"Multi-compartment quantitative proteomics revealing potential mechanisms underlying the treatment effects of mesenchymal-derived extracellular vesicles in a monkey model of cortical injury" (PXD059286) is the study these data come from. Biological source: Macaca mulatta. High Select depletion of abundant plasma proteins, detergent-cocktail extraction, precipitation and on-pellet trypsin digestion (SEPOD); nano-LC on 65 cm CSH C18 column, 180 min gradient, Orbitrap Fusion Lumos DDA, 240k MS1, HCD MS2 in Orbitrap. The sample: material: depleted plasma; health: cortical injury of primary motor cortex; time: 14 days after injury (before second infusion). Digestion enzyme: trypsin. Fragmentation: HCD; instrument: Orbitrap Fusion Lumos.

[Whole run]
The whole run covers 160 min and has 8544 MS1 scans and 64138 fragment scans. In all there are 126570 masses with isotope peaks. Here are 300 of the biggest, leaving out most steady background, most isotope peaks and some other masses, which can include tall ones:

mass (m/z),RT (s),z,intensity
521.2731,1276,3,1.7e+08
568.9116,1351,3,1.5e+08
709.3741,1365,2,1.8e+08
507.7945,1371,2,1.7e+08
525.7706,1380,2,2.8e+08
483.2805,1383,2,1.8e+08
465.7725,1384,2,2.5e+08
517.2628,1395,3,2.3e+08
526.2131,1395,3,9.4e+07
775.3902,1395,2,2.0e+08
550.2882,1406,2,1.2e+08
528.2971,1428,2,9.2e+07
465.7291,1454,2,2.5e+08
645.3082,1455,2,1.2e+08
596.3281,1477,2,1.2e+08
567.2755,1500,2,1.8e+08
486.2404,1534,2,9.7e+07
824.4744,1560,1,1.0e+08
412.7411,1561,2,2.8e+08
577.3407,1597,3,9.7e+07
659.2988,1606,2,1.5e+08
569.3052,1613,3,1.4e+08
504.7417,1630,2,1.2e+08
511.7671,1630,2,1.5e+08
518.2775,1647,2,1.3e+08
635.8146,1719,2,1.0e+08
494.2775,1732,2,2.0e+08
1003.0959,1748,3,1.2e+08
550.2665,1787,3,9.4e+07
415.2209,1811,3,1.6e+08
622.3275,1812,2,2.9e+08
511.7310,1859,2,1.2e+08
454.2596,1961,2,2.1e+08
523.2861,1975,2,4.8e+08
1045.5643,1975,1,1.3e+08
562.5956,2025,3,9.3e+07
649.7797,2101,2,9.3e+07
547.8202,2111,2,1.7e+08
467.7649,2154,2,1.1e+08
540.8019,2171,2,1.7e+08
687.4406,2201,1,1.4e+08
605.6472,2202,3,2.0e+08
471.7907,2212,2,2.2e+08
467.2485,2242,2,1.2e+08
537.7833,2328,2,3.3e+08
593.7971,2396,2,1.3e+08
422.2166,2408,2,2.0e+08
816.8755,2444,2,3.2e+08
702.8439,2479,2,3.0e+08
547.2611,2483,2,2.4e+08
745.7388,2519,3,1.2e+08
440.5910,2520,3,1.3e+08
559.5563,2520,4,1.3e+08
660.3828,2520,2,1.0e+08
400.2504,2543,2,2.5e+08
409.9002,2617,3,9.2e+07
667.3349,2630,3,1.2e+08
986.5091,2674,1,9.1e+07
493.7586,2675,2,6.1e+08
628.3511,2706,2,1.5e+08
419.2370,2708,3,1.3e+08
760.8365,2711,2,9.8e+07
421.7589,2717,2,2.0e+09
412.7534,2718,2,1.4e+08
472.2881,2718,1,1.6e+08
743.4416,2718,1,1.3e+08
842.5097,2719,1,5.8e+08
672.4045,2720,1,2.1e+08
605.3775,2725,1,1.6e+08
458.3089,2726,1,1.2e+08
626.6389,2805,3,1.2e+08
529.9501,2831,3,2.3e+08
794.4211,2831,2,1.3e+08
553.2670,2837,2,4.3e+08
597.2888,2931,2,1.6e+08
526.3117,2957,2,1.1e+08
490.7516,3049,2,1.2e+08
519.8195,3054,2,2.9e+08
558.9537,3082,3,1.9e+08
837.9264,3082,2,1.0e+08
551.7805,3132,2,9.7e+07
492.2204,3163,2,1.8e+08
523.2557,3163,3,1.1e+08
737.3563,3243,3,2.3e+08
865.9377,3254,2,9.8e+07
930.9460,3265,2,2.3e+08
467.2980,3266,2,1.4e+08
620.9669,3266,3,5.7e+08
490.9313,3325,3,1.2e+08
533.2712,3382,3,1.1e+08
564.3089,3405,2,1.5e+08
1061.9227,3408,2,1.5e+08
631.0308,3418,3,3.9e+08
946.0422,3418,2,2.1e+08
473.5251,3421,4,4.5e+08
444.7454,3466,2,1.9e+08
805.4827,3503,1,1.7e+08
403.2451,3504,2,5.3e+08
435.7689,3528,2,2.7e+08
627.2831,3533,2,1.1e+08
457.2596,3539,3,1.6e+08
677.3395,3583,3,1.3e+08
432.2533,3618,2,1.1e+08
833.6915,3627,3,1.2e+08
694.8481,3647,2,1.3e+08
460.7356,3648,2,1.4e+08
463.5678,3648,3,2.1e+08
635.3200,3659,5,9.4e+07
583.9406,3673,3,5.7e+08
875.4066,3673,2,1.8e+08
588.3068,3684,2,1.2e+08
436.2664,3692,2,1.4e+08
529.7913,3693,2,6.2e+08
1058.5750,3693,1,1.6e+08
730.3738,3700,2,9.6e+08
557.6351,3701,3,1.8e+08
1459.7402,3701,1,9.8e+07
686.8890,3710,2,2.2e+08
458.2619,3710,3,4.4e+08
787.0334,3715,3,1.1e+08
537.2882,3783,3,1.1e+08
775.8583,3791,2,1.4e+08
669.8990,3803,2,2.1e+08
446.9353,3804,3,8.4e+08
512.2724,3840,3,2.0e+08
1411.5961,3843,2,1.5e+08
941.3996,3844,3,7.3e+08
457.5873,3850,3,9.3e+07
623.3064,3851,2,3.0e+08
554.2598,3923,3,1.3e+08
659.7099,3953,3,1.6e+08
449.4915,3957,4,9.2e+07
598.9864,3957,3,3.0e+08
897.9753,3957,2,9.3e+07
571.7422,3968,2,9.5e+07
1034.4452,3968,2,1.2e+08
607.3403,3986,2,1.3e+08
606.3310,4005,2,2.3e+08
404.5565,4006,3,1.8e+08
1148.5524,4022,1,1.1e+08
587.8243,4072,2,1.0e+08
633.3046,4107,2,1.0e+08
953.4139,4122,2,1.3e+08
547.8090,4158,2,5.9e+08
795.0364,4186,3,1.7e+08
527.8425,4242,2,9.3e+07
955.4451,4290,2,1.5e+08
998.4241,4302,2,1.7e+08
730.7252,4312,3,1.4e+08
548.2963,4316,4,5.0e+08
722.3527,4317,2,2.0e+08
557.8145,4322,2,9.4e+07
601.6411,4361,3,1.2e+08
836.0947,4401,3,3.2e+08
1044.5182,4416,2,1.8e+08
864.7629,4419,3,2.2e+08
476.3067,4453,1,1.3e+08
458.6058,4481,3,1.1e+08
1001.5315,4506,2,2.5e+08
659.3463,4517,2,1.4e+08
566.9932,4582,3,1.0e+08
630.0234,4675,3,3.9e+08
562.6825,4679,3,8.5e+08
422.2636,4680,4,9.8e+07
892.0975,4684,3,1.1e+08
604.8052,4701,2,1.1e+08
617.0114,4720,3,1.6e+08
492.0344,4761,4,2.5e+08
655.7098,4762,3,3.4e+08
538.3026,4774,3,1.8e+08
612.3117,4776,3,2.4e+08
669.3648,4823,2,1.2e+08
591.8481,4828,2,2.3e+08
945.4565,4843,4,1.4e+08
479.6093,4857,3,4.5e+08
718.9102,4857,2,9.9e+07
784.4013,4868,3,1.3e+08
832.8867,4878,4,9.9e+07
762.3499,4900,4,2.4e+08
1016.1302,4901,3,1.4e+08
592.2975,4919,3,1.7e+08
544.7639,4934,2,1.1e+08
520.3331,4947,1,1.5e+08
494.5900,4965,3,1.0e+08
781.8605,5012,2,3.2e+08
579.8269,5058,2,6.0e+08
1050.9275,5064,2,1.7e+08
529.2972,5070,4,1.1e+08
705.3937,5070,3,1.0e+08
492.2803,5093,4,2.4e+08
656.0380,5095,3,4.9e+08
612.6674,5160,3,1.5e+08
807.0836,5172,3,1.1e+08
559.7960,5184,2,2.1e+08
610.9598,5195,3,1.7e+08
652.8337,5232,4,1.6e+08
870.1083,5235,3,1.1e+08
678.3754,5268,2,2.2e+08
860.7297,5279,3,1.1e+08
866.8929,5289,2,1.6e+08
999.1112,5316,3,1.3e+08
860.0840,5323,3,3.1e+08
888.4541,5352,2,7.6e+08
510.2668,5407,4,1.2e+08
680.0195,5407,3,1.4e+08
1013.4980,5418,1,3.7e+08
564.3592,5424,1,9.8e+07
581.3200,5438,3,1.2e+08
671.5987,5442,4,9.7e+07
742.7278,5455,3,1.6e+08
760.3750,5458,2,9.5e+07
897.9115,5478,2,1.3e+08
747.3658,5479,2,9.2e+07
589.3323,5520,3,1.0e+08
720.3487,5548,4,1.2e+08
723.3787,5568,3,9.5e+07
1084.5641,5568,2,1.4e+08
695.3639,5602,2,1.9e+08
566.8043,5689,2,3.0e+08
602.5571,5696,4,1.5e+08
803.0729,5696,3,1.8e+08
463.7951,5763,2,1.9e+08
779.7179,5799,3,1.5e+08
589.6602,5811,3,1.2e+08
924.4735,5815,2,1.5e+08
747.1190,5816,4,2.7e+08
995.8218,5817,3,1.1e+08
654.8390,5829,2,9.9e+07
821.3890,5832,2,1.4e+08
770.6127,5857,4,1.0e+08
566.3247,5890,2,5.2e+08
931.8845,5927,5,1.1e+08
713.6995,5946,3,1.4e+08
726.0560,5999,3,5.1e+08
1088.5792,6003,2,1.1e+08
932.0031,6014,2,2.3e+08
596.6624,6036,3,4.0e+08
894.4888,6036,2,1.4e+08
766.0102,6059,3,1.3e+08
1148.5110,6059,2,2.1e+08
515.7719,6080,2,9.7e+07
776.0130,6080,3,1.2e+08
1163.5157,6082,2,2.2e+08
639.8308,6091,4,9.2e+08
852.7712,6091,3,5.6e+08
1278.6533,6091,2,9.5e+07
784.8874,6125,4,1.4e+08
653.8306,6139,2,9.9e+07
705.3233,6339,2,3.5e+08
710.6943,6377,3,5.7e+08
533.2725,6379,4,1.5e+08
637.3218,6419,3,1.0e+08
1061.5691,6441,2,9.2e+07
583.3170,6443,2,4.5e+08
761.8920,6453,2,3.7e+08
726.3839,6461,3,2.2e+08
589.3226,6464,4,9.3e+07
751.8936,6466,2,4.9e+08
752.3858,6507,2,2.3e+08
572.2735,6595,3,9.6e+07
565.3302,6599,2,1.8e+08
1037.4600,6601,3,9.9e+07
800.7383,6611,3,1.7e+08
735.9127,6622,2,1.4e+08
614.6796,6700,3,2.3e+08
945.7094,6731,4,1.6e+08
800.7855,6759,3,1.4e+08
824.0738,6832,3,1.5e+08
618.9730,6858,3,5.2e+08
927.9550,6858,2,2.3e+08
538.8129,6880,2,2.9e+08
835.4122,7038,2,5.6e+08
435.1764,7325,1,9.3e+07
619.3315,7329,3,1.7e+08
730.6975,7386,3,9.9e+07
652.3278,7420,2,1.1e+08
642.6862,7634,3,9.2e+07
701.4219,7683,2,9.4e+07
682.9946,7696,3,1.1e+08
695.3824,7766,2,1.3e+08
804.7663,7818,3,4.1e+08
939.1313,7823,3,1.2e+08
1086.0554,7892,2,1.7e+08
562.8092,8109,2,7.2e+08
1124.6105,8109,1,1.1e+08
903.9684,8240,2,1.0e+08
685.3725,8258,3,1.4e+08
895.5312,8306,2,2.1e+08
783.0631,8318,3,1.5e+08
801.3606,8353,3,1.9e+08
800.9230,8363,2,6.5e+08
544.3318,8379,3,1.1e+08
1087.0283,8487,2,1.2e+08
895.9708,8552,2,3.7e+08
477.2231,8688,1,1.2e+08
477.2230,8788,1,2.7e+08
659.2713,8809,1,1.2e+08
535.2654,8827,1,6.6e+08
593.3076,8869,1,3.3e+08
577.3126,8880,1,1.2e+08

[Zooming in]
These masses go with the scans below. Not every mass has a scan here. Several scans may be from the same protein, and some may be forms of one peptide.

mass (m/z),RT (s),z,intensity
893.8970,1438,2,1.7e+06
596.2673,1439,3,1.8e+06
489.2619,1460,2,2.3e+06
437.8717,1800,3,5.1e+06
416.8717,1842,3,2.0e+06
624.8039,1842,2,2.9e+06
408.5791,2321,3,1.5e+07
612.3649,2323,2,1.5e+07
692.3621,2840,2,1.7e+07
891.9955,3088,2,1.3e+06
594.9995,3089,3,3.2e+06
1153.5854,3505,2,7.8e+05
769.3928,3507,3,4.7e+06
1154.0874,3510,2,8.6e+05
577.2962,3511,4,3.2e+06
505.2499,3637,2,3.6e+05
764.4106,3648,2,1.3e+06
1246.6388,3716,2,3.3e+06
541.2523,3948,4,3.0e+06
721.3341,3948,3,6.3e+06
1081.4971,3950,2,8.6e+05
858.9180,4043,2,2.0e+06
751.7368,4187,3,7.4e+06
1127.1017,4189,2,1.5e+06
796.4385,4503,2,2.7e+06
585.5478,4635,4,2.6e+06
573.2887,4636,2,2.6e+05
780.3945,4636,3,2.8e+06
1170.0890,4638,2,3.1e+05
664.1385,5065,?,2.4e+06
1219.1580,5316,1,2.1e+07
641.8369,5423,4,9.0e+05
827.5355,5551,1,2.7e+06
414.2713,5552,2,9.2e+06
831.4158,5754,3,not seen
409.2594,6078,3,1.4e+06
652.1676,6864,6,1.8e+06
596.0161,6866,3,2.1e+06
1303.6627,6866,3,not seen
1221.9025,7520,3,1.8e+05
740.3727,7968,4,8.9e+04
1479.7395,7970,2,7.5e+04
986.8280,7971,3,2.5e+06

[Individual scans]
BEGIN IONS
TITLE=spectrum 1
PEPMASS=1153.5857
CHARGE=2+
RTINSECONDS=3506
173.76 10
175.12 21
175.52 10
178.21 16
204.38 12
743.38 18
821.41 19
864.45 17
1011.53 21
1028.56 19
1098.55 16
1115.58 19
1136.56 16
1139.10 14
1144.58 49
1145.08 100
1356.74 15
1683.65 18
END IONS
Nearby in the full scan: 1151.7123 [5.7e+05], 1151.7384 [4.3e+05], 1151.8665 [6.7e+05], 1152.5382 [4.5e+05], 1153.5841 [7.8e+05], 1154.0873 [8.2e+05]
Fragment annotation:
prec-NH3++: 1145.08
prec-H2O++: 1144.58
y9-NH3: 1011.53
y1: 175.12
y9: 1028.56
b7: 821.41
y10: 1115.58
y13++: 743.38
y15++: 864.45
y10-NH3: 1098.55
y12: 1356.74
Proposed peptide: AYKSELEEQLSPVAEETRAR (90%)
Protein: Apolipoprotein E (APOE, Q28502)

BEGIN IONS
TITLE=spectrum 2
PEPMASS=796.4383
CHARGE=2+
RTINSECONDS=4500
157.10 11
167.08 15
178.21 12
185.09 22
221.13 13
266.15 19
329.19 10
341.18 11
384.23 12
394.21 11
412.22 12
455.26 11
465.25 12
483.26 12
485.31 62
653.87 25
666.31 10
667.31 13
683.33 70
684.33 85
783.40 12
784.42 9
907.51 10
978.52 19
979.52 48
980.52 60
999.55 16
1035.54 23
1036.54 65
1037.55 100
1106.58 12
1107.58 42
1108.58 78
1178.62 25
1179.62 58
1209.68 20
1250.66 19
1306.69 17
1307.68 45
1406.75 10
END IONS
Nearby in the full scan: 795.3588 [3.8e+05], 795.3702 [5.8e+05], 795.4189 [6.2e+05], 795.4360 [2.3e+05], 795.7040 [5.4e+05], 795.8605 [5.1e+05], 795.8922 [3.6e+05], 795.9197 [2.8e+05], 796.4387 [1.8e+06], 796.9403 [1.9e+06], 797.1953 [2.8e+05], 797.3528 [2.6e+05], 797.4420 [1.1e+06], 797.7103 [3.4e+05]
Fragment annotation:
y4: 485.31
b11: 1107.58
y12++: 653.87
y11: 1209.68
y9: 999.55
Proposed peptide: EVGPPLSQEAVPLQK (90%)
Protein: Extracellular matrix protein 1 (ECM1, A0A5K1UPK1)

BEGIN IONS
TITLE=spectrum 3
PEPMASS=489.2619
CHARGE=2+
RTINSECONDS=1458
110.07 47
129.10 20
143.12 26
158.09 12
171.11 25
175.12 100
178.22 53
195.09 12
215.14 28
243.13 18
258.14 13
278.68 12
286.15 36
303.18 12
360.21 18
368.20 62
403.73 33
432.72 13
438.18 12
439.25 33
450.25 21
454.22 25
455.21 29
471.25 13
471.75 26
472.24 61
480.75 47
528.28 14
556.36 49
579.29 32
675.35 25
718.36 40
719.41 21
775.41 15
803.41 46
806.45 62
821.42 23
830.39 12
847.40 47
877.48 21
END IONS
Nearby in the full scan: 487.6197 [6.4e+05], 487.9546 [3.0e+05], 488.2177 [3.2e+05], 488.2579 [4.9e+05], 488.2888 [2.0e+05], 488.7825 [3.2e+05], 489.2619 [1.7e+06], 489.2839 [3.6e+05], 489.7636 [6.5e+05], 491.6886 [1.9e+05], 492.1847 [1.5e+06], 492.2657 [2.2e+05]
Fragment annotation:
y1: 175.12
y5++: 368.20
prec-NH3++: 480.75
y6-NH3: 847.40
b6: 803.41
y5-NH3: 718.36
y2-NH3: 286.15
y4: 579.29
a2: 215.14
b5: 675.35
y3: 450.25
b2: 243.13
a6: 775.41
b4: 528.28
y6++: 432.72
y1-NH3: 158.09
y2: 303.18
Proposed peptide: LEREFQR (95%)
Protein: Extracellular matrix protein 1 (ECM1, A0A5K1UPK1)
Probably mixed in: VASYGVKPR, charge 2, m/z 488.78; its peaks: b2 171.11, b3 258.14, y5 556.36, y7 806.45, y8 877.48

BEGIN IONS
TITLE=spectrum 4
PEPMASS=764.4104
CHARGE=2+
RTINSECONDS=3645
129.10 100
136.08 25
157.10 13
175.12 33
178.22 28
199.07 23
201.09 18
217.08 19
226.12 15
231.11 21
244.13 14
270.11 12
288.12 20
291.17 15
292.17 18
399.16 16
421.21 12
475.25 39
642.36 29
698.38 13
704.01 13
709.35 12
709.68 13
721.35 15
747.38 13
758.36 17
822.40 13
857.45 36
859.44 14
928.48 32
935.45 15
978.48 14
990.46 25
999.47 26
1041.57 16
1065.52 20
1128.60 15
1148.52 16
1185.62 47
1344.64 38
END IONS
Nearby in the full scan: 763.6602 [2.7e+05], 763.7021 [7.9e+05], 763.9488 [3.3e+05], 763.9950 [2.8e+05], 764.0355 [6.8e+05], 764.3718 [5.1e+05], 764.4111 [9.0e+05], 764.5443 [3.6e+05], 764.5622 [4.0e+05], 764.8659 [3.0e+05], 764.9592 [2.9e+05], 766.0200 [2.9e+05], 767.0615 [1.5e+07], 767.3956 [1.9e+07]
Fragment annotation:
y11: 1185.62
y7: 857.45
y1: 175.12
y8: 928.48
y5: 642.36
y9: 1041.57
b3-H2O: 226.12
y10: 1128.60
b3: 244.13
Proposed peptide: AATVGSLASQPLQER (99%)
Protein: Apolipoprotein E (APOE, Q28502)

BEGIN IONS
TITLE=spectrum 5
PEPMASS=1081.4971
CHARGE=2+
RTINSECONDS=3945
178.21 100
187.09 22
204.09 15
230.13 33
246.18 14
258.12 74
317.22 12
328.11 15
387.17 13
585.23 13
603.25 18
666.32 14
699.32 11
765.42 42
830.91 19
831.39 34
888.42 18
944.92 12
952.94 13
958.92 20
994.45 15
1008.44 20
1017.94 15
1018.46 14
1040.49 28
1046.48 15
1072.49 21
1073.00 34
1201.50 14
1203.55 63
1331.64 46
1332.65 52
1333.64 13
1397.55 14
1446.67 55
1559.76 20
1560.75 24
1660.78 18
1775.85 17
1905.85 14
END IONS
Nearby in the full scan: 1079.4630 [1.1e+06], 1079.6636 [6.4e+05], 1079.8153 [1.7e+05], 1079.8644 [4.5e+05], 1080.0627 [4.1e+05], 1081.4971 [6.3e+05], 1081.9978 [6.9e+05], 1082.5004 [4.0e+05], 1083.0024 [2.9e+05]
Fragment annotation:
b2: 258.12
y9: 1203.55
y11: 1446.67
y10 M+1: 1332.65
y10: 1331.64
y6: 765.42
prec-NH3++: 1073.00
a2: 230.13
y8: 1040.49
y12 M+1: 1560.75
prec-H2O++: 1072.49
b16++: 1008.44
b15++: 958.92
y12: 1559.76
y13++: 830.91
y13: 1660.78
y14++: 888.42
b5: 603.25
y14: 1775.85
b11: 1397.55
y10++: 666.32
y2: 246.18
b5-H2O: 585.23
y15++: 952.94
b3: 387.17
y3: 317.22
Proposed peptide: AWEDTLDKYC(cam)DREYAVK (99%)
Protein: Extracellular matrix protein 1 (ECM1, A0A5K1UPK1)

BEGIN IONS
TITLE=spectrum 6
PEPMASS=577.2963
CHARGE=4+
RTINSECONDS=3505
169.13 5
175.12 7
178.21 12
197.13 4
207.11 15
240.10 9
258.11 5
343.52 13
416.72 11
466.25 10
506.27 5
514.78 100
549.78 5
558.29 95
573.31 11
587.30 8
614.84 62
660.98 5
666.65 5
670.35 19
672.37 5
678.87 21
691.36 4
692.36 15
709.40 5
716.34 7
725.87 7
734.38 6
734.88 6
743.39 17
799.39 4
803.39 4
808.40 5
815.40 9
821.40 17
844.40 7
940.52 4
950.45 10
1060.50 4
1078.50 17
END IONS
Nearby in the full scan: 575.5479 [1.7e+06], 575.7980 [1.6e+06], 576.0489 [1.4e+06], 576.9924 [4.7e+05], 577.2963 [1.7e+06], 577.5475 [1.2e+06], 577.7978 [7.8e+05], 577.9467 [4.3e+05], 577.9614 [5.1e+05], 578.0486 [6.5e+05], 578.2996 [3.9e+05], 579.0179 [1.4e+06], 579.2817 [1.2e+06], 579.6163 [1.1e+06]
Same neutral mass as scan 1, in a different charge state and at about the same time. Recurring here: that scan's b7, y1 and y13++.
Fragment annotation:
y9++: 514.78
y10++: 558.29
y11++: 614.84
y12++: 678.87
y12-NH3++: 670.35
b7: 821.40
y13++: 743.39
b9: 1078.50
a2: 207.11
b6: 692.36
y9+++: 343.52
y7++: 416.72
b8: 950.45
y8++: 466.25
y7-NH3: 815.40
internal EQ-H2O: 240.10
y1: 175.12
y13-NH3++: 734.88
y13-H2O++: 734.38
internal EQ: 258.11
internal PV-CO: 169.13
y9-NH3++: 506.27
y10-NH3++: 549.78
internal PV: 197.13
b9-H2O: 1060.50
y18+++: 691.36
y14-NH3++: 799.39
b7-H2O: 803.39
Proposed peptide: AYKSELEEQLSPVAEETRAR (99%)
Protein: Apolipoprotein E (APOE, Q28502)
Probably mixed in: DALTSVQESQVAQQAR, charge 3, m/z 577.63; its peaks: y5 573.31, b6 587.30, y6 672.37, b8 844.40

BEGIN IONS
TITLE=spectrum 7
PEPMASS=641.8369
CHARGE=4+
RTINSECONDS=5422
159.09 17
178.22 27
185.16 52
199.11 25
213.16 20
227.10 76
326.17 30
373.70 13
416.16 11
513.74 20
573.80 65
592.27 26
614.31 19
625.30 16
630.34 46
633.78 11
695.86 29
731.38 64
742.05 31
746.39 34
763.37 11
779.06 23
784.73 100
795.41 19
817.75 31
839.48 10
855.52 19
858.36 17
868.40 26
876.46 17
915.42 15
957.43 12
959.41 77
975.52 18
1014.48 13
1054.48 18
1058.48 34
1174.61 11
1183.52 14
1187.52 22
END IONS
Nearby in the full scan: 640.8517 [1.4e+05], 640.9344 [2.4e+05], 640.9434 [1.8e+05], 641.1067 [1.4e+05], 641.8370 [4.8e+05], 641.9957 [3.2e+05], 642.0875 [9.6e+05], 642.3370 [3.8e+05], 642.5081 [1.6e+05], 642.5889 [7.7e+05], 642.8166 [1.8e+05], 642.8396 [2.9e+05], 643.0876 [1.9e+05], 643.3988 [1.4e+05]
Fragment annotation:
y20+++: 784.73
y10++: 573.80
y13++: 731.38
a2: 185.16
y11++: 630.34
y21+++: 817.75
y19+++: 742.05
y12++: 695.86
b2: 213.16
y14++: 795.41
b8: 975.52
b7: 876.46
b10: 1174.61
Proposed peptide: LVQYRSEVQAMLGQSTEELRAR (90%)
Protein: Apolipoprotein E (APOE, Q28502)

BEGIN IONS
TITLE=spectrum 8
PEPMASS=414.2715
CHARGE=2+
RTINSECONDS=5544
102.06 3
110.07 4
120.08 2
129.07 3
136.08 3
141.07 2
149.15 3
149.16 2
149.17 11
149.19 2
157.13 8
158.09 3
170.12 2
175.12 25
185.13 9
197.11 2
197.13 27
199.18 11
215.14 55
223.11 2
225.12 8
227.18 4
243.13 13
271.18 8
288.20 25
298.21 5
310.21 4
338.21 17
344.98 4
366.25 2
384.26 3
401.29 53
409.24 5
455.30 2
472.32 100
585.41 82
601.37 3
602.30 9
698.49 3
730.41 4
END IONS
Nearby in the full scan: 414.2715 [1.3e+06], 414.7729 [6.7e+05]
Fragment annotation:
y4: 472.32
y5: 585.41
a2: 215.14
y3: 401.29
y1: 175.12
y2: 288.20
b3-H2O: 338.21
b2: 243.13
internal LL-CO: 199.18
internal LA: 185.13
y2-NH3: 271.18
internal LA-CO: 157.13
b2-H2O: 225.12
internal LLA: 298.21
b4-H2O: 409.24
internal LL: 227.18
a1: 102.06
y6: 698.49
y3-NH3: 384.26
y1-NH3: 158.09
y4-NH3: 455.30
Proposed peptide: ELLALIR (99%)
Protein: Extracellular matrix protein 1 (ECM1, A0A5K1UPK1)

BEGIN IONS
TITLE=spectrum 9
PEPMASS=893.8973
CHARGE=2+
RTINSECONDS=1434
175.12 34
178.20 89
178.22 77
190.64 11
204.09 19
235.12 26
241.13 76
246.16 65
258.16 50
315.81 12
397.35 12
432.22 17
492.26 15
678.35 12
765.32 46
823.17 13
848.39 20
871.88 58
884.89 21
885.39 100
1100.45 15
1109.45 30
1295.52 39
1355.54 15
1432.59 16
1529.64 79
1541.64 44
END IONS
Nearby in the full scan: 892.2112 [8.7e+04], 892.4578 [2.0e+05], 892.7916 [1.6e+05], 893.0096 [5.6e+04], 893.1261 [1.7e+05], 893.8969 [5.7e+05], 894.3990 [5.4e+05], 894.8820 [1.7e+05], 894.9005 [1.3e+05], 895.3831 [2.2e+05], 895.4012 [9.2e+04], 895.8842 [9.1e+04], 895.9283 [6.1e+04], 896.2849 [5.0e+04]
Fragment annotation:
prec-NH3++: 885.39
y12: 1529.64
b2-NH3: 241.13
y2: 246.16
b2: 258.16
y12++: 765.32
b12: 1541.64
y10: 1295.52
y1: 175.12
y9: 1109.45
internal PH: 235.12
prec-H2O++: 884.89
y4: 432.22
y11: 1432.59
b4: 492.26
Proposed peptide: TRPHWC(cam)C(cam)TQQGEAR (99%)
Protein: Extracellular matrix protein 1 (ECM1, A0A5K1UPK1)

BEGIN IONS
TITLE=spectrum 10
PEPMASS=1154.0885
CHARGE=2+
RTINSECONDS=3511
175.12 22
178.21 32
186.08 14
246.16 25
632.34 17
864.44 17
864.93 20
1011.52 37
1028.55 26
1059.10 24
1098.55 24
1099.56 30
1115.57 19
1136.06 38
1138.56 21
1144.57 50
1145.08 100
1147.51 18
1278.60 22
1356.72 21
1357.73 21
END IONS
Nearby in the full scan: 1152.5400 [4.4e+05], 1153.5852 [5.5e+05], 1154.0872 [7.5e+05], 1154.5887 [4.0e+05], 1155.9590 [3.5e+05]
Fragment annotation:
prec-NH3++: 1145.08
prec-H2O++: 1144.57
y9-NH3: 1011.52
y10-NH3 M+1: 1099.56
y9: 1028.55
y2: 246.16
y10-NH3: 1098.55
y1: 175.12
b11: 1278.60
y12 M+1: 1357.73
y12: 1356.72
y10: 1115.57
y15++: 864.44
y5: 632.34
Proposed peptide: AYKSELEEQLSPVAEETRAR with an M+1 precursor (90%)
Protein: Apolipoprotein E (APOE, Q28502)

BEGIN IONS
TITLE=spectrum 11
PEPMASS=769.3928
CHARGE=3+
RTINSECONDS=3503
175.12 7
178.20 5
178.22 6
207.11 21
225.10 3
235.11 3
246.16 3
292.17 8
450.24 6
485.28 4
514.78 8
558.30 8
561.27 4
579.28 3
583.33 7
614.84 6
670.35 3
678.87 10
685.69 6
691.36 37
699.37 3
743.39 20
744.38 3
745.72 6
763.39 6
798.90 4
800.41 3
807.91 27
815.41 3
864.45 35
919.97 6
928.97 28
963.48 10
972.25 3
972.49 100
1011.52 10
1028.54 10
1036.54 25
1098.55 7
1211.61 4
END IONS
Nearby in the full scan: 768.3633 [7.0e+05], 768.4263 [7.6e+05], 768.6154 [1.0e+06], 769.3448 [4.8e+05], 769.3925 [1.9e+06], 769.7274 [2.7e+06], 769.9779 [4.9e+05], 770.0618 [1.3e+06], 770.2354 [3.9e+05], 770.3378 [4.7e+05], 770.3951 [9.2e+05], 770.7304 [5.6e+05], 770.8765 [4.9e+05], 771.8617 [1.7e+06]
Same neutral mass as scan 1, at another charge and at about the same time. Recurring here: scan 1's y1, y9, y13++ and y15++.
Fragment annotation:
y17++: 972.49
y18+++: 691.36
y15++: 864.45
y16++: 928.97
y14++: 807.91
y18++: 1036.54
a2: 207.11
y13++: 743.39
y17-H2O++: 963.48
y9: 1028.54
y12++: 678.87
y9-NH3: 1011.52
y9++: 514.78
internal YK: 292.17
y10++: 558.30
y10-NH3: 1098.55
y1: 175.12
y16-H2O++: 919.97
y11++: 614.84
prec-H2O+++: 763.39
b4: 450.24
y19+++: 745.72
y14-H2O++: 798.90
b5-H2O: 561.27
b5: 579.28
y2: 246.16
b2: 235.11
y12-NH3++: 670.35
y7-NH3: 815.41
Proposed peptide: AYKSELEEQLSPVAEETRAR (99%)
Protein: Apolipoprotein E (APOE, Q28502)

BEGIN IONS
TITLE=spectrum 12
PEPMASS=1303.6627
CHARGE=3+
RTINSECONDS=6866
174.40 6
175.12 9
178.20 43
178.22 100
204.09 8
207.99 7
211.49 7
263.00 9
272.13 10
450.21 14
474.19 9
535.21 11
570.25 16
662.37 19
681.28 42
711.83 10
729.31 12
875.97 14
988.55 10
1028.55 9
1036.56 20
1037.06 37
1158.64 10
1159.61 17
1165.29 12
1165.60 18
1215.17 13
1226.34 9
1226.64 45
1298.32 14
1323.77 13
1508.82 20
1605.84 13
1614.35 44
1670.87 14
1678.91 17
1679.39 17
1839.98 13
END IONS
Fragment annotation:
y29++: 1614.35
b6: 681.28
y18++ M+1: 1037.06
y18++: 1036.56
y10++: 662.37
internal PSHQ: 450.21
y29-NH3++: 1605.84
y21++: 1215.17
b5-H2O: 535.21
y1: 175.12
Proposed peptide: AC(cam)PSHQPDISSGLELPFPPGAPTLDNIKNIC(cam)HLRR with an M+1 precursor (60%); alternatively none of these (40%)
Protein: Extracellular matrix protein 1 (ECM1, A0A5K1UPK1), if the peptide is right

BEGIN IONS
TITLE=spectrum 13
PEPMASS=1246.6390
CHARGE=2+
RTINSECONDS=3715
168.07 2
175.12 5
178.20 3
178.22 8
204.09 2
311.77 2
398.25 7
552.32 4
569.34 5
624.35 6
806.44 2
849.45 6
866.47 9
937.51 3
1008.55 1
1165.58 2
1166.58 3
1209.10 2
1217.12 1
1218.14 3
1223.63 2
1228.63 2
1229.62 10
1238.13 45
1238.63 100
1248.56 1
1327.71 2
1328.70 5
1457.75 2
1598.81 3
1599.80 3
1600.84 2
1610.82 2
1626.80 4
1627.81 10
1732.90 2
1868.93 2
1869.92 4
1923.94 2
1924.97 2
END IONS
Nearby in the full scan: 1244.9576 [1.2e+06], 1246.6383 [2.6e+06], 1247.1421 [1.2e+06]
Fragment annotation:
prec-NH3++ M+1: 1238.63
prec-NH3++: 1238.13
y8: 866.47
b3: 398.25
y8-NH3: 849.45
b5: 624.35
y5: 569.34
y1: 175.12
b14: 1626.80
y5-NH3: 552.32
a14: 1598.81
y9: 937.51
y13: 1327.71
y12: 1228.63
b9: 1165.58
y17: 1868.93
b17: 1923.94
y10: 1008.55
Proposed peptide: QLRPEHFQEVGYAAPP(ox)SPPLSR (20%); alternatively QLRPEHFQEVGYAAP(ox)PSPPLSR (20%); alternatively none of these (60%)
Protein: Extracellular matrix protein 1 (ECM1, A0A5K1UPK1), if the peptide is right

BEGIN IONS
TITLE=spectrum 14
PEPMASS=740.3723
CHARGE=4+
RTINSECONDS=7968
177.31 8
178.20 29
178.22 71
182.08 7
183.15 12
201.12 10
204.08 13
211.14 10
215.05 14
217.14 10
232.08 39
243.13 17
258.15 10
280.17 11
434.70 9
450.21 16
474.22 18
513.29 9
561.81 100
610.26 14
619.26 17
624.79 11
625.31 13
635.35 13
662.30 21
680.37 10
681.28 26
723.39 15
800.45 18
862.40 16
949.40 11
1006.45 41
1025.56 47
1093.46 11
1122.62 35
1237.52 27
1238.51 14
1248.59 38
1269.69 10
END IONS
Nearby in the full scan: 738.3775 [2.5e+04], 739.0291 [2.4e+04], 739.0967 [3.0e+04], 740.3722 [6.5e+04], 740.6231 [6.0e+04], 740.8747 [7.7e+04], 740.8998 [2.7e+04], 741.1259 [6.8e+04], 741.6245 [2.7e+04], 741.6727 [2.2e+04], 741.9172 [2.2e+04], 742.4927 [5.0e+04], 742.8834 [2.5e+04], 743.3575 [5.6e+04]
Fragment annotation:
y11++: 561.81
y10: 1025.56
b9: 1006.45
b2: 232.08
y11: 1122.62
b12: 1237.52
b6: 681.28
y7: 800.45
internal LE: 243.13
b12++: 619.26
internal PSHQ: 450.21
b12-H2O++: 610.26
y12++: 635.35
a2: 204.08
internal LP-CO: 183.15
b10: 1093.46
internal IS: 201.12
y12: 1269.69
internal LP: 211.14
internal SGL: 258.15
y10++: 513.29
Proposed peptide: AC(cam)PSHQPDISSGLELPFPPGAPTLDNIK (90%)
Protein: Extracellular matrix protein 1 (ECM1, A0A5K1UPK1)

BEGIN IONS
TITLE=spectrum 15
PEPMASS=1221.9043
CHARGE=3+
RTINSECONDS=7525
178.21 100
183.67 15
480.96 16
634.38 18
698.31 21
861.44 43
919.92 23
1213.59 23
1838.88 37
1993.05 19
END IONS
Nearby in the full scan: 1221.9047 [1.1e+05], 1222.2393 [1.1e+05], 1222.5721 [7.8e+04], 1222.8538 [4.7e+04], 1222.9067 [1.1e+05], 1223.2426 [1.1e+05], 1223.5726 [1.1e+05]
Fragment annotation:
b6: 861.44
y15: 1838.88
y9: 1213.59
y15++: 919.92
Proposed peptide: RKFWQDPALC(cam)C(cam)YLSPGDEQVNC(cam)FNINYLR (60%); alternatively none of these (40%)
Protein: Extracellular matrix protein 1 (ECM1, A0A5K1UPK1), if the peptide is right

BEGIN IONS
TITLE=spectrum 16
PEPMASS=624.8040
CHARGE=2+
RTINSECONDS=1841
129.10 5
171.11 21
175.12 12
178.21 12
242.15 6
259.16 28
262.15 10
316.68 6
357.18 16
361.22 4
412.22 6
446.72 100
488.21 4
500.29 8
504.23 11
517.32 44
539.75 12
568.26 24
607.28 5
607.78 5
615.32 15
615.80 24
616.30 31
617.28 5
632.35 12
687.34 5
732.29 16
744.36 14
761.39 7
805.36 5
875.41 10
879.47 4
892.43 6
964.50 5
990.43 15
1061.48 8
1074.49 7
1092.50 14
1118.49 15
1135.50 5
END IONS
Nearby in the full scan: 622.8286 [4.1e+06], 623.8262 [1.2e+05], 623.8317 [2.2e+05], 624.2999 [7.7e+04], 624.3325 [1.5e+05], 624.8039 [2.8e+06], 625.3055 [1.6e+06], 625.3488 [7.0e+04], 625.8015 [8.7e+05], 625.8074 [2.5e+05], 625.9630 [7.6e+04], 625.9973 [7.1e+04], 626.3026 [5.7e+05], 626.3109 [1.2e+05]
Fragment annotation:
y7++: 446.72
y4: 517.32
prec-NH3++: 616.30
prec-H2O++: 615.80
y10++: 568.26
b2: 171.11
b7: 732.29
b4: 357.18
y10-NH3: 1118.49
y5-NH3: 615.32
y8-NH3: 990.43
y6-NH3: 744.36
y5: 632.35
y1: 175.12
y9++: 539.75
y8++: 504.23
y2: 262.15
y7-NH3: 875.41
y4-NH3: 500.29
y9-NH3: 1061.48
y6: 761.39
b10: 1074.49
y7: 892.43
y5++: 316.68
b3: 242.15
y10: 1135.50
b5: 488.21
Proposed peptide: LGADMEDVRSR (99%)
Protein: Apolipoprotein E (APOE, Q28502)

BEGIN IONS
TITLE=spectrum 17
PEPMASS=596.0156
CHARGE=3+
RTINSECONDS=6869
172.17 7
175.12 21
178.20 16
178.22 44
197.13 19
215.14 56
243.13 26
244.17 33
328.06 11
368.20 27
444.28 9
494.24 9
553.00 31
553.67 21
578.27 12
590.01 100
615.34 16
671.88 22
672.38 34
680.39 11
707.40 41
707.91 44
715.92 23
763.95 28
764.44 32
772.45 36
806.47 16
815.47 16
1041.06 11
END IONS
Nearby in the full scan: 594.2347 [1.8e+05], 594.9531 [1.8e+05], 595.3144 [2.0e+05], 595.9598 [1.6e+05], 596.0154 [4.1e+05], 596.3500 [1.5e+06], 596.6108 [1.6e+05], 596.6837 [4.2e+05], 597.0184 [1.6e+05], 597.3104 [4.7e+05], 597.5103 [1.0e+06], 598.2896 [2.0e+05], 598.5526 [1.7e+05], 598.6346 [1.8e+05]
Fragment annotation:
prec-H2O+++: 590.01
a2: 215.14
y11-NH3++ M+1: 707.91
y11-NH3++: 707.40
y12++: 772.45
y10-NH3++ M+1: 672.38
y12-NH3++ M+1: 764.44
y13+++: 553.00
y12-NH3++: 763.95
y5++: 368.20
b2: 243.13
y11++: 715.92
y10-NH3++: 671.88
y1: 175.12
y9-NH3++: 615.34
b13++: 806.47
y10++: 680.39
Proposed peptide: ELLALIRLEREFQR (80%); alternatively none of these (20%)
Protein: Extracellular matrix protein 1 (ECM1, A0A5K1UPK1), if the peptide is right

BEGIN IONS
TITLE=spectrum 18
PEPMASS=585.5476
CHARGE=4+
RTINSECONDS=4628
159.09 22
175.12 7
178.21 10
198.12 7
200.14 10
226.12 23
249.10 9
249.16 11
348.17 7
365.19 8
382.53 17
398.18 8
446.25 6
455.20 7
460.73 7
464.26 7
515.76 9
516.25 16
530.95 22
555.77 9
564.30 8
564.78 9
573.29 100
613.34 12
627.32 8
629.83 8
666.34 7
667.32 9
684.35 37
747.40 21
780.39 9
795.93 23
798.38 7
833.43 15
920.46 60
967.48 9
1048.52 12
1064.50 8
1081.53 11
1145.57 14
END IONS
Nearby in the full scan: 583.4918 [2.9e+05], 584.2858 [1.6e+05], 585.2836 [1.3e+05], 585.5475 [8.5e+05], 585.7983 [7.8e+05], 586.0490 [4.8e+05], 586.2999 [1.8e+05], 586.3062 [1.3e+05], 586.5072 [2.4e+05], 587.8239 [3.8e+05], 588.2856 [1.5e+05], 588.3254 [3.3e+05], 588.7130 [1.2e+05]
Fragment annotation:
y10++: 573.29
y8: 920.46
b6: 684.35
internal PQ: 226.12
W immonium: 159.09
y10+++: 382.53
y9-NH3++: 516.25
y7: 833.43
y10: 1145.57
y5: 613.34
y9: 1048.52
b9: 1081.53
prec+++: 780.39
y9-H2O++: 515.76
b2-NH3: 249.10
b8: 967.48
y10-NH3++: 564.78
b6-NH3: 667.32
b3: 365.19
b5: 627.32
internal PWN: 398.18
b9-NH3: 1064.50
y11++: 629.83
b6-H2O: 666.34
b3-NH3: 348.17
y8++: 460.73
internal PQ-CO: 198.12
internal GPWN: 455.20
b4: 464.26
y1: 175.12
b4-H2O: 446.25
Proposed peptide: QHVVYGPWNLPQSGYSHLTR (99%)
Protein: Extracellular matrix protein 1 (ECM1, A0A5K1UPK1)

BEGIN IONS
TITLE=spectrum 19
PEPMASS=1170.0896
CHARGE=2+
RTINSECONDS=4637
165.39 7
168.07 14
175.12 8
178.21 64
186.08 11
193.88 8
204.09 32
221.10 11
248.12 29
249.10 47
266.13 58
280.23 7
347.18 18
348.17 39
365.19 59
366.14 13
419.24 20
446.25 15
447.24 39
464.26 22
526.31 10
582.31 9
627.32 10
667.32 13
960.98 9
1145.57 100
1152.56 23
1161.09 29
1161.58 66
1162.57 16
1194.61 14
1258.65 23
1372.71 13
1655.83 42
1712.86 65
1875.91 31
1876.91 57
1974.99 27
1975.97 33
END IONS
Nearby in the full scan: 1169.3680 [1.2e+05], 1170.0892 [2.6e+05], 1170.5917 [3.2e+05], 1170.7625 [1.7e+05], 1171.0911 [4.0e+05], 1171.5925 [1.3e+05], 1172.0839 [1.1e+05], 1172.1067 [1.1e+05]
The same neutral mass as scan 18, at another charge and at about the same time. The peaks in common include that scan's b3, b4, b5, y1 and y10.
Fragment annotation:
y10: 1145.57
prec-NH3++: 1161.58
y15: 1712.86
b3: 365.19
b2: 266.13
y16 M+1: 1876.91
b2-NH3: 249.10
y14: 1655.83
b4-NH3: 447.24
b3-NH3: 348.17
y16: 1875.91
prec-H2O++: 1161.09
b2-H2O: 248.12
y17: 1974.99
y11: 1258.65
b4: 464.26
b3-H2O: 347.18
b4-H2O: 446.25
b10: 1194.61
y12: 1372.71
b6-NH3: 667.32
b5: 627.32
y4: 526.31
y1: 175.12
Proposed peptide: QHVVYGPWNLPQSGYSHLTR (99%)
Protein: Extracellular matrix protein 1 (ECM1, A0A5K1UPK1)

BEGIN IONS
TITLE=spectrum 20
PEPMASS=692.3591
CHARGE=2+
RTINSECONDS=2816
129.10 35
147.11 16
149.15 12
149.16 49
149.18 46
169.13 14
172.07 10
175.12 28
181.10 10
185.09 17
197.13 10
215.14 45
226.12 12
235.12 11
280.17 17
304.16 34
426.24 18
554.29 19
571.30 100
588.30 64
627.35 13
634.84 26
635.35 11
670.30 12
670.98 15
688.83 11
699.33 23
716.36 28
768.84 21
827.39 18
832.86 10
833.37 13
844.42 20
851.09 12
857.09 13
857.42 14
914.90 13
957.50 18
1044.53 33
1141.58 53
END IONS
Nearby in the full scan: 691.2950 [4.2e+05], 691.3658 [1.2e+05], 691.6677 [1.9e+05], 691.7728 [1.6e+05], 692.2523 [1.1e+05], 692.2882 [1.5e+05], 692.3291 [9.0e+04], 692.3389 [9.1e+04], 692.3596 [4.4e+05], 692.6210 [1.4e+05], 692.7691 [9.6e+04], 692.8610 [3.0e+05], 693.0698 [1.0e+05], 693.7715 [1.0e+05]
Fragment annotation:
y10++: 571.30
y5: 588.30
y10: 1141.58
a2: 215.14
y1-H2O: 129.10
y9: 1044.53
y6: 716.36
y6-NH3: 699.33
y7: 844.42
internal PSLQQ: 554.29
internal PSLQ: 426.24
y7-NH3: 827.39
y8: 957.50
internal PS: 185.09
y1: 147.11
internal QP: 226.12
Proposed peptide: ELPSLQQPSEQK (99%)
Protein: Extracellular matrix protein 1 (ECM1, A0A5K1UPK1)

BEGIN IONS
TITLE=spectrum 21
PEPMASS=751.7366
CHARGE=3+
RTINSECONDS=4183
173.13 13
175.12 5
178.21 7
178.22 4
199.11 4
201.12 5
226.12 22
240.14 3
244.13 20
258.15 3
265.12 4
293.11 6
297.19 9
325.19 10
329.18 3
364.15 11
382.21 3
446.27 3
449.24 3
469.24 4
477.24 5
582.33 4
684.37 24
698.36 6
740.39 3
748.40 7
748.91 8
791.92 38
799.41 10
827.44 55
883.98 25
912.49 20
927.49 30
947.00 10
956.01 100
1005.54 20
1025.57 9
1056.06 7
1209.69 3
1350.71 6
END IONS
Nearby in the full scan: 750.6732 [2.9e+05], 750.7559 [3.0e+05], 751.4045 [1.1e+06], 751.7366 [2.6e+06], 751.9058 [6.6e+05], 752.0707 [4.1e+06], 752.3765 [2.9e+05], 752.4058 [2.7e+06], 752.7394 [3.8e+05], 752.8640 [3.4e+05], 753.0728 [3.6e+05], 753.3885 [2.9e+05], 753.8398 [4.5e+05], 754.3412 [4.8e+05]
Fragment annotation:
y18++: 956.01
y15++: 827.44
y14++: 791.92
y17++: 927.49
y16++: 883.98
y12++: 684.37
b3-H2O: 226.12
b3: 244.13
y19++: 1005.54
internal TV-CO: 173.13
b4-H2O: 325.19
y13++ M+1: 748.91
y13++: 748.40
y20++: 1056.06
y12-NH3: 1350.71
y1: 175.12
internal TV: 201.12
b7-H2O: 582.33
b6-H2O: 469.24
internal TVG-H2O: 240.14
b5-H2O: 382.21
b9-H2O: 740.39
internal ATVG: 329.18
internal TVG: 258.15
Proposed peptide: AATVGSLASQPLQERAQALGER (99%)
Protein: a variant or close relative of Apolipoprotein E (APOE, Q28502)
Probably mixed in: YEALILTHDASIR, charge 2, m/z 751.40; its peaks: b2 293.11, b3 364.15, y4 446.27, b4 477.24, y6 698.36, y7 799.41, y8 912.49, y9 1025.57, y11 1209.69

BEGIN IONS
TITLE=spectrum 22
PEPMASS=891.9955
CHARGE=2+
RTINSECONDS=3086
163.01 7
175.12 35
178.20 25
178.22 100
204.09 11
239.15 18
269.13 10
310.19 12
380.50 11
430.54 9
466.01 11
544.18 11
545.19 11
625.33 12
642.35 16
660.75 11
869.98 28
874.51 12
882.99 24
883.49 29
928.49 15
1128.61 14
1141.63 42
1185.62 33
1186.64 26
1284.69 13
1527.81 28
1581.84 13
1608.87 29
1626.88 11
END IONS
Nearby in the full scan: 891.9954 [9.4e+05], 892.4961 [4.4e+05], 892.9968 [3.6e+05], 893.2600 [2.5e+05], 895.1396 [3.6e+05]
Against scan 4, the neutral mass is about 255.17 Da heavier. Shared peaks include that scan's y1, y5, y8, y10 and y11.
Fragment annotation:
b12: 1141.63
y1: 175.12
y11: 1185.62
prec-NH3++: 883.49
b16: 1608.87
y15: 1527.81
prec-H2O++: 882.99
b2-NH3: 239.15
y5: 642.35
y8: 928.49
y10: 1128.61
y12: 1284.69
b3-NH3: 310.19
y5-NH3: 625.33
Proposed peptide: VRAATVGSLASQPLQER (90%)
Protein: Apolipoprotein E (APOE, Q28502)

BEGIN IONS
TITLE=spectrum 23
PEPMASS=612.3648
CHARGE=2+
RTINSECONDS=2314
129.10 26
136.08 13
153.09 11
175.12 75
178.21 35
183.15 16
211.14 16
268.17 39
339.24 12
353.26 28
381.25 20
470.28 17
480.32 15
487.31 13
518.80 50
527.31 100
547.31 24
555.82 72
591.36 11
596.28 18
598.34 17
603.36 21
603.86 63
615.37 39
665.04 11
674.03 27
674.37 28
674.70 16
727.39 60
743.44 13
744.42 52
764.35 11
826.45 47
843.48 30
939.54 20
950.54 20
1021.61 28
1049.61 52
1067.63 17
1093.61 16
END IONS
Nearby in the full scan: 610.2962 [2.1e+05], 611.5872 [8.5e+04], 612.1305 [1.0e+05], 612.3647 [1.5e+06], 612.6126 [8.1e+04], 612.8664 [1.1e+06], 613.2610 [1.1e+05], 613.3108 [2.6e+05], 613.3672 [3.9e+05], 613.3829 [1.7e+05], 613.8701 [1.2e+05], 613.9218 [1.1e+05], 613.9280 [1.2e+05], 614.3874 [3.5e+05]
Fragment annotation:
y9++: 527.31
y1: 175.12
y10++: 555.82
prec-NH3++: 603.86
y6-NH3: 727.39
b10: 1049.61
y6: 744.42
y9-NH3++: 518.80
y7-NH3: 826.45
b3: 268.17
y5: 615.37
y7: 843.48
a10: 1021.61
a4: 353.26
y10-NH3++: 547.31
prec-H2O++: 603.36
b4: 381.25
b9: 950.54
y8-NH3: 939.54
y4-NH3: 470.28
y5-NH3: 598.34
internal PL: 211.14
internal PL-CO: 183.15
y10-NH3: 1093.61
b5: 480.32
y4: 487.31
b6-H2O: 591.36
Proposed peptide: LGPLVEQGRVR (99%)
Protein: Apolipoprotein E (APOE, Q28502)

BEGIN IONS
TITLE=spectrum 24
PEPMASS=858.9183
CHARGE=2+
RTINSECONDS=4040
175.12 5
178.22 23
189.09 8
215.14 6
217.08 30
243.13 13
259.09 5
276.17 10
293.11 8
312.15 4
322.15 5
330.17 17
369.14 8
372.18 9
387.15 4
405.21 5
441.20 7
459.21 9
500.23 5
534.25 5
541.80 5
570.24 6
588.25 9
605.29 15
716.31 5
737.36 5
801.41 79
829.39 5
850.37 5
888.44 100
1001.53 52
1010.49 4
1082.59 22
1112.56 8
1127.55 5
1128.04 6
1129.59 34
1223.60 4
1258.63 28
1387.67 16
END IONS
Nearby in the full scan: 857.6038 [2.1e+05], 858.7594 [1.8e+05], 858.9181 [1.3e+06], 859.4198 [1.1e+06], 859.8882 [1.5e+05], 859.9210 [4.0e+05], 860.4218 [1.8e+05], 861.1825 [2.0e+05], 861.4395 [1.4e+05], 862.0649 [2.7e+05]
Fragment annotation:
y8: 888.44
y7: 801.41
y9: 1001.53
y10: 1129.59
b2: 217.08
y11: 1258.63
b3: 330.17
y12: 1387.67
y5: 605.29
internal EL: 243.13
y2: 276.17
b5: 588.25
b4: 459.21
internal ELE: 372.18
internal EEQ-H2O: 369.14
a2: 189.09
b4-H2O: 441.20
b5-H2O: 570.24
internal EL-CO: 215.14
b7: 829.39
y1: 175.12
y4: 534.25
y3: 405.21
b6: 716.31
internal EE: 259.09
internal EEQ: 387.15
b3-H2O: 312.15
Proposed peptide: SELEEQLSPVAEETR (99%)
Protein: Apolipoprotein E (APOE, Q28502)

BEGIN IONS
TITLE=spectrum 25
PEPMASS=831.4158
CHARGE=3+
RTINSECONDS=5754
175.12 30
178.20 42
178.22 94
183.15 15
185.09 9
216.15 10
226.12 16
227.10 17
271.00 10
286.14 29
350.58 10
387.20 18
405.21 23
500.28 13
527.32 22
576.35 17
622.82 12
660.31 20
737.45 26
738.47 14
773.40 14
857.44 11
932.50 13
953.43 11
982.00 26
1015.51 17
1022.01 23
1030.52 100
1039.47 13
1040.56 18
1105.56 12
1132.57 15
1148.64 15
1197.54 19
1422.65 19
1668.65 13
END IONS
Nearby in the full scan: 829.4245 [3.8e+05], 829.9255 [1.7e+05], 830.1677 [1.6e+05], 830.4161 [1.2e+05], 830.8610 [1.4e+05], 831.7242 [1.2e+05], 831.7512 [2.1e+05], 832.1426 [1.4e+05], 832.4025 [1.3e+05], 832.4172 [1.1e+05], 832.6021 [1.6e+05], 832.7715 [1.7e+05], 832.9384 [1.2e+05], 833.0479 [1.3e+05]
Fragment annotation:
y18++: 1030.52
y1: 175.12
b3: 286.14
y17++: 982.00
y18-NH3++: 1022.01
y5: 660.31
y3: 387.20
y8: 1015.51
y20++: 1132.57
y6: 773.40
y4: 500.28
Proposed peptide: LDGFPPGRPSPENLNQIC(cam)LPDR (90%)
Protein: Extracellular matrix protein 1 (ECM1, A0A5K1UPK1)

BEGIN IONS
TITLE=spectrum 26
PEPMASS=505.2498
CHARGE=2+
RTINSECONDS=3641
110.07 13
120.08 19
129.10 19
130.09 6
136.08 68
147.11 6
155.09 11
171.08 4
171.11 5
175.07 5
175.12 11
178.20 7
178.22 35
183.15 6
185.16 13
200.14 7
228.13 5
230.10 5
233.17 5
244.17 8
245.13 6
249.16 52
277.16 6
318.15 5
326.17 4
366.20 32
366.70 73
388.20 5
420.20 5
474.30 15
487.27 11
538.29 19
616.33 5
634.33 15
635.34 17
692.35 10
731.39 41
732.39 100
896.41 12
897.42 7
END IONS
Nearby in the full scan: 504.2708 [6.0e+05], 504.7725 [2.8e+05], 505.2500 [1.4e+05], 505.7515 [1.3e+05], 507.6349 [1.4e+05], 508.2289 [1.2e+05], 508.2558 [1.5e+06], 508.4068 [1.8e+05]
Fragment annotation: -
Proposed peptide: unassigned

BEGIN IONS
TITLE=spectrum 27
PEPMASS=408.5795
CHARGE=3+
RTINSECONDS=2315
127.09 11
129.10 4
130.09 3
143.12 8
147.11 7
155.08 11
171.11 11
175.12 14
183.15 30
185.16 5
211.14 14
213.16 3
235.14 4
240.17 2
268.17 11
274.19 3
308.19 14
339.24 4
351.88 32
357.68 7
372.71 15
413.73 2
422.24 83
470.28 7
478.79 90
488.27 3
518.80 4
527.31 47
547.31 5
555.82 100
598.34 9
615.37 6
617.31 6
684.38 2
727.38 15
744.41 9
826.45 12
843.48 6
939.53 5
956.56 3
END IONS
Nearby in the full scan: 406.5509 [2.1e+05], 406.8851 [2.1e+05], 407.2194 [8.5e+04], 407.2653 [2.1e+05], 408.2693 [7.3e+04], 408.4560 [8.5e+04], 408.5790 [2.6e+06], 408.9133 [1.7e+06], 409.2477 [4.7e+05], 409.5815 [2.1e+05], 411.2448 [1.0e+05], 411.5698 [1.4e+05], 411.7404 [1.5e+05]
The same neutral mass as scan 23, in a different charge state and at about the same time. Recurring here: scan 23's b3, y1, y5, y6, y7, y9++ and y10++.
Fragment annotation:
y10++: 555.82
y8++: 478.79
y7++: 422.24
y9++: 527.31
y9+++: 351.88
internal PL-CO: 183.15
y6-NH3: 727.38
y6++: 372.71
y1: 175.12
internal PL: 211.14
y5++: 308.19
y7-NH3: 826.45
internal GP: 155.08
b2: 171.11
internal GP-CO: 127.09
b3: 268.17
y5-NH3: 598.34
y6: 744.41
a2: 143.12
y4-NH3: 470.28
y7: 843.48
y5: 615.37
internal LV-CO: 185.16
y10-NH3++: 547.31
y8-NH3: 939.53
y9-NH3++: 518.80
y2: 274.19
y8: 956.56
internal LV: 213.16
a3: 240.17
y7-NH3++: 413.73
Proposed peptide: LGPLVEQGRVR (99%)
Protein: Apolipoprotein E (APOE, Q28502)

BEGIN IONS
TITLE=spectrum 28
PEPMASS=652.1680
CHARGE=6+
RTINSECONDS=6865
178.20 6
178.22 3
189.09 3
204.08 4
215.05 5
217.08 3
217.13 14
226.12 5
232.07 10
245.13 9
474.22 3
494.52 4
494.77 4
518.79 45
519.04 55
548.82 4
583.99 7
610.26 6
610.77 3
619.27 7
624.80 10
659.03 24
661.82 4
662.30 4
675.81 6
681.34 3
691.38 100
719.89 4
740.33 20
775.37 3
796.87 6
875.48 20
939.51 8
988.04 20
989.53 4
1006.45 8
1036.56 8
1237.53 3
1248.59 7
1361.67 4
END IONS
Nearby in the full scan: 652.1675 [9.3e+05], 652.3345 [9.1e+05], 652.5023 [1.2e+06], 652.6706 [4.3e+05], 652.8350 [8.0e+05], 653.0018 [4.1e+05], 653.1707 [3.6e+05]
Relative to scan 14, this peptide measures about 949.50 Da heavier. Shared peaks include scan 14's b2, b9, b12 and b12++. Shifted by that mass, divided by the ion's charge: that scan's y10++ to 988.04 (y17++ here), y11++ to 1036.56 (y18++ here).
Fragment annotation:
y18+++: 691.38
y17+++: 659.03
y17++: 988.04
y14++: 875.48
b14++: 740.33
internal PF-CO: 217.13
b2: 232.07
internal PF: 245.13
y18++: 1036.56
y16++: 939.51
b9: 1006.45
y14+++: 583.99
b12++: 619.27
b13++: 675.81
b15++: 796.87
b12-H2O++: 610.26
internal QP: 226.12
y11++: 719.89
internal PSHQPD: 662.30
a2: 204.08
y8++: 548.82
b12: 1237.53
Proposed peptide: AC(cam)PSHQPDISSGLELPFPPGAPTLDNIKNIC(cam)HLRR (90%)
Protein: Extracellular matrix protein 1 (ECM1, A0A5K1UPK1)

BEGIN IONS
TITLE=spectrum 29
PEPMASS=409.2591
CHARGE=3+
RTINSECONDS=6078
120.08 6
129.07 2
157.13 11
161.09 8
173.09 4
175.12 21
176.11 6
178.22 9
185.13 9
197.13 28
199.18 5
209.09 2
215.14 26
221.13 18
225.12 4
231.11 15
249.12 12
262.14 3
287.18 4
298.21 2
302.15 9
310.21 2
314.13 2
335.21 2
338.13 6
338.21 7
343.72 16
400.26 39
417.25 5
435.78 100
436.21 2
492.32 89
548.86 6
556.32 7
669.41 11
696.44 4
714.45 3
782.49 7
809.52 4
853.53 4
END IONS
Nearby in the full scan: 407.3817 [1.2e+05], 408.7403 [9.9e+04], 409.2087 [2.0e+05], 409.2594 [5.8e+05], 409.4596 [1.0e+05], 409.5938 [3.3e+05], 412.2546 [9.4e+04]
Fragment annotation:
y7++: 435.78
y8++: 492.32
y6++: 400.26
a2: 215.14
y1: 175.12
y5++: 343.72
y5-NH3: 669.41
internal LA-CO: 157.13
internal LA: 185.13
b3-H2O: 338.21
y6-NH3: 782.49
y4-NH3: 556.32
y9++: 548.86
y3: 417.25
y7-NH3: 853.53
b7: 809.52
b2-H2O: 225.12
y4++: 287.18
internal LLA: 298.21
y5-NH3++: 335.21
Proposed peptide: ELLALIRLER (99%)
Protein: Extracellular matrix protein 1 (ECM1, A0A5K1UPK1)

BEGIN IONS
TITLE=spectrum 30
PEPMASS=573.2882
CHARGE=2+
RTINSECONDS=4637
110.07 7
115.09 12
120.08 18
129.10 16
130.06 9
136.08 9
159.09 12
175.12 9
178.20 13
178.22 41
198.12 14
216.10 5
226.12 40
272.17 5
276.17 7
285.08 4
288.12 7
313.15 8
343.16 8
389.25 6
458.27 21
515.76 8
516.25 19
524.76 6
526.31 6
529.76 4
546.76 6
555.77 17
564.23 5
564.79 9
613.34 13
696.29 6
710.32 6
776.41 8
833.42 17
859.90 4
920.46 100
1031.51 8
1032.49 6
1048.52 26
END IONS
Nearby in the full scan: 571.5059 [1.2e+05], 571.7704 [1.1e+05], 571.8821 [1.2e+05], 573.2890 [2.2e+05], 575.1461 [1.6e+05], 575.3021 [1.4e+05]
Relative to scan 18, the neutral mass is about 1193.60 Da lighter. The two peak together, so the shorter may have broken off the longer in the ion source. The peaks in common include that scan's y1, y5, y7, y8 and y9.
Fragment annotation:
y8: 920.46
b2: 226.12
y9: 1048.52
y9-NH3++: 516.25
y7: 833.42
a2: 198.12
y5: 613.34
y1: 175.12
Y immonium: 136.08
y6: 776.41
b3: 313.15
y9-H2O++: 515.76
H immonium: 110.07
y2: 276.17
y4: 526.31
y9++: 524.76
y3: 389.25
internal QS: 216.10
Proposed peptide: PQSGYSHLTR (99%)
Protein: Extracellular matrix protein 1 (ECM1, A0A5K1UPK1)

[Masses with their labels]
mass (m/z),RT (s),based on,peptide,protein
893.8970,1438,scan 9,TRPHWC(cam)C(cam)TQQGEAR,ECM1
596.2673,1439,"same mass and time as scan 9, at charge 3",TRPHWC(cam)C(cam)TQQGEAR,ECM1
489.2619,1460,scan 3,LEREFQR,ECM1
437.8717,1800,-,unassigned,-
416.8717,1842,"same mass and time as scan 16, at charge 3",LGADMEDVRSR,APOE
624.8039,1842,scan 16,LGADMEDVRSR,APOE
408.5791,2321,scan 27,LGPLVEQGRVR,APOE
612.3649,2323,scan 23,LGPLVEQGRVR,APOE
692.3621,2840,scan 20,ELPSLQQPSEQK,ECM1
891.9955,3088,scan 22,VRAATVGSLASQPLQER,APOE
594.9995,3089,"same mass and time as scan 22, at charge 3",VRAATVGSLASQPLQER,APOE
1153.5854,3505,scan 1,AYKSELEEQLSPVAEETRAR,APOE
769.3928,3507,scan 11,AYKSELEEQLSPVAEETRAR,APOE
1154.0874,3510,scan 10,AYKSELEEQLSPVAEETRAR with an M+1 precursor,APOE
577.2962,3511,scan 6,AYKSELEEQLSPVAEETRAR,APOE
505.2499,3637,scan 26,unassigned,-
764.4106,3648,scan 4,AATVGSLASQPLQER,APOE
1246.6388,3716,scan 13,QLRPEHFQEVGYAAPP(ox)SPPLSR (only a guess),"ECM1, if the peptide is right"
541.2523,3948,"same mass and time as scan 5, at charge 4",AWEDTLDKYC(cam)DREYAVK,ECM1
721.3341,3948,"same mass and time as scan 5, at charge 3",AWEDTLDKYC(cam)DREYAVK,ECM1
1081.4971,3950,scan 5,AWEDTLDKYC(cam)DREYAVK,ECM1
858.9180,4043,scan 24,SELEEQLSPVAEETR,APOE
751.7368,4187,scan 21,AATVGSLASQPLQERAQALGER,a variant or close relative of APOE
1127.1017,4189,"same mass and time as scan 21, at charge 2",AATVGSLASQPLQERAQALGER,a variant or close relative of APOE
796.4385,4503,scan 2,EVGPPLSQEAVPLQK,ECM1
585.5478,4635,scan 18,QHVVYGPWNLPQSGYSHLTR,ECM1
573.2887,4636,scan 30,PQSGYSHLTR,ECM1
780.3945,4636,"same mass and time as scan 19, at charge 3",QHVVYGPWNLPQSGYSHLTR,ECM1
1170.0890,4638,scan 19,QHVVYGPWNLPQSGYSHLTR,ECM1
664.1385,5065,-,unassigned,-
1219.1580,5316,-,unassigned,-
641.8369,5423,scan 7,LVQYRSEVQAMLGQSTEELRAR,APOE
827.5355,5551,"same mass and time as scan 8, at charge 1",ELLALIR,ECM1
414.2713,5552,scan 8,ELLALIR,ECM1
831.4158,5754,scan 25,LDGFPPGRPSPENLNQIC(cam)LPDR,ECM1
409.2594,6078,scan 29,ELLALIRLER,ECM1
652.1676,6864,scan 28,AC(cam)PSHQPDISSGLELPFPPGAPTLDNIKNIC(cam)HLRR,ECM1
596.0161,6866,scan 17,ELLALIRLEREFQR (uncertain),"ECM1, if the peptide is right"
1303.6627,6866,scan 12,AC(cam)PSHQPDISSGLELPFPPGAPTLDNIKNIC(cam)HLRR with an M+1 precursor (uncertain),"ECM1, if the peptide is right"
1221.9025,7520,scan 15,RKFWQDPALC(cam)C(cam)YLSPGDEQVNC(cam)FNINYLR (uncertain),"ECM1, if the peptide is right"
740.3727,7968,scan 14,AC(cam)PSHQPDISSGLELPFPPGAPTLDNIK,ECM1
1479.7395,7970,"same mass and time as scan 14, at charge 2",AC(cam)PSHQPDISSGLELPFPPGAPTLDNIK,ECM1
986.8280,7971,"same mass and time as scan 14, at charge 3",AC(cam)PSHQPDISSGLELPFPPGAPTLDNIK,ECM1

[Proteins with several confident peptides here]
- Scans 1, 4, 6, 7, 10, 11, 16, 21, 22, 23, 24 and 27: 8 peptides of Apolipoprotein E (APOE, Q28502) or of its close relatives.
- Scans 2, 3, 5, 8, 9, 14, 18, 19, 20, 25, 28, 29 and 30: 12 peptides of Extracellular matrix protein 1 (ECM1, A0A5K1UPK1). These scans cover residues 128-154, 191-232, 280-293, 310-344, 361-374 and 388-404 of its 567 residues. Scans 12, 13, 15 and 17 may belong here too.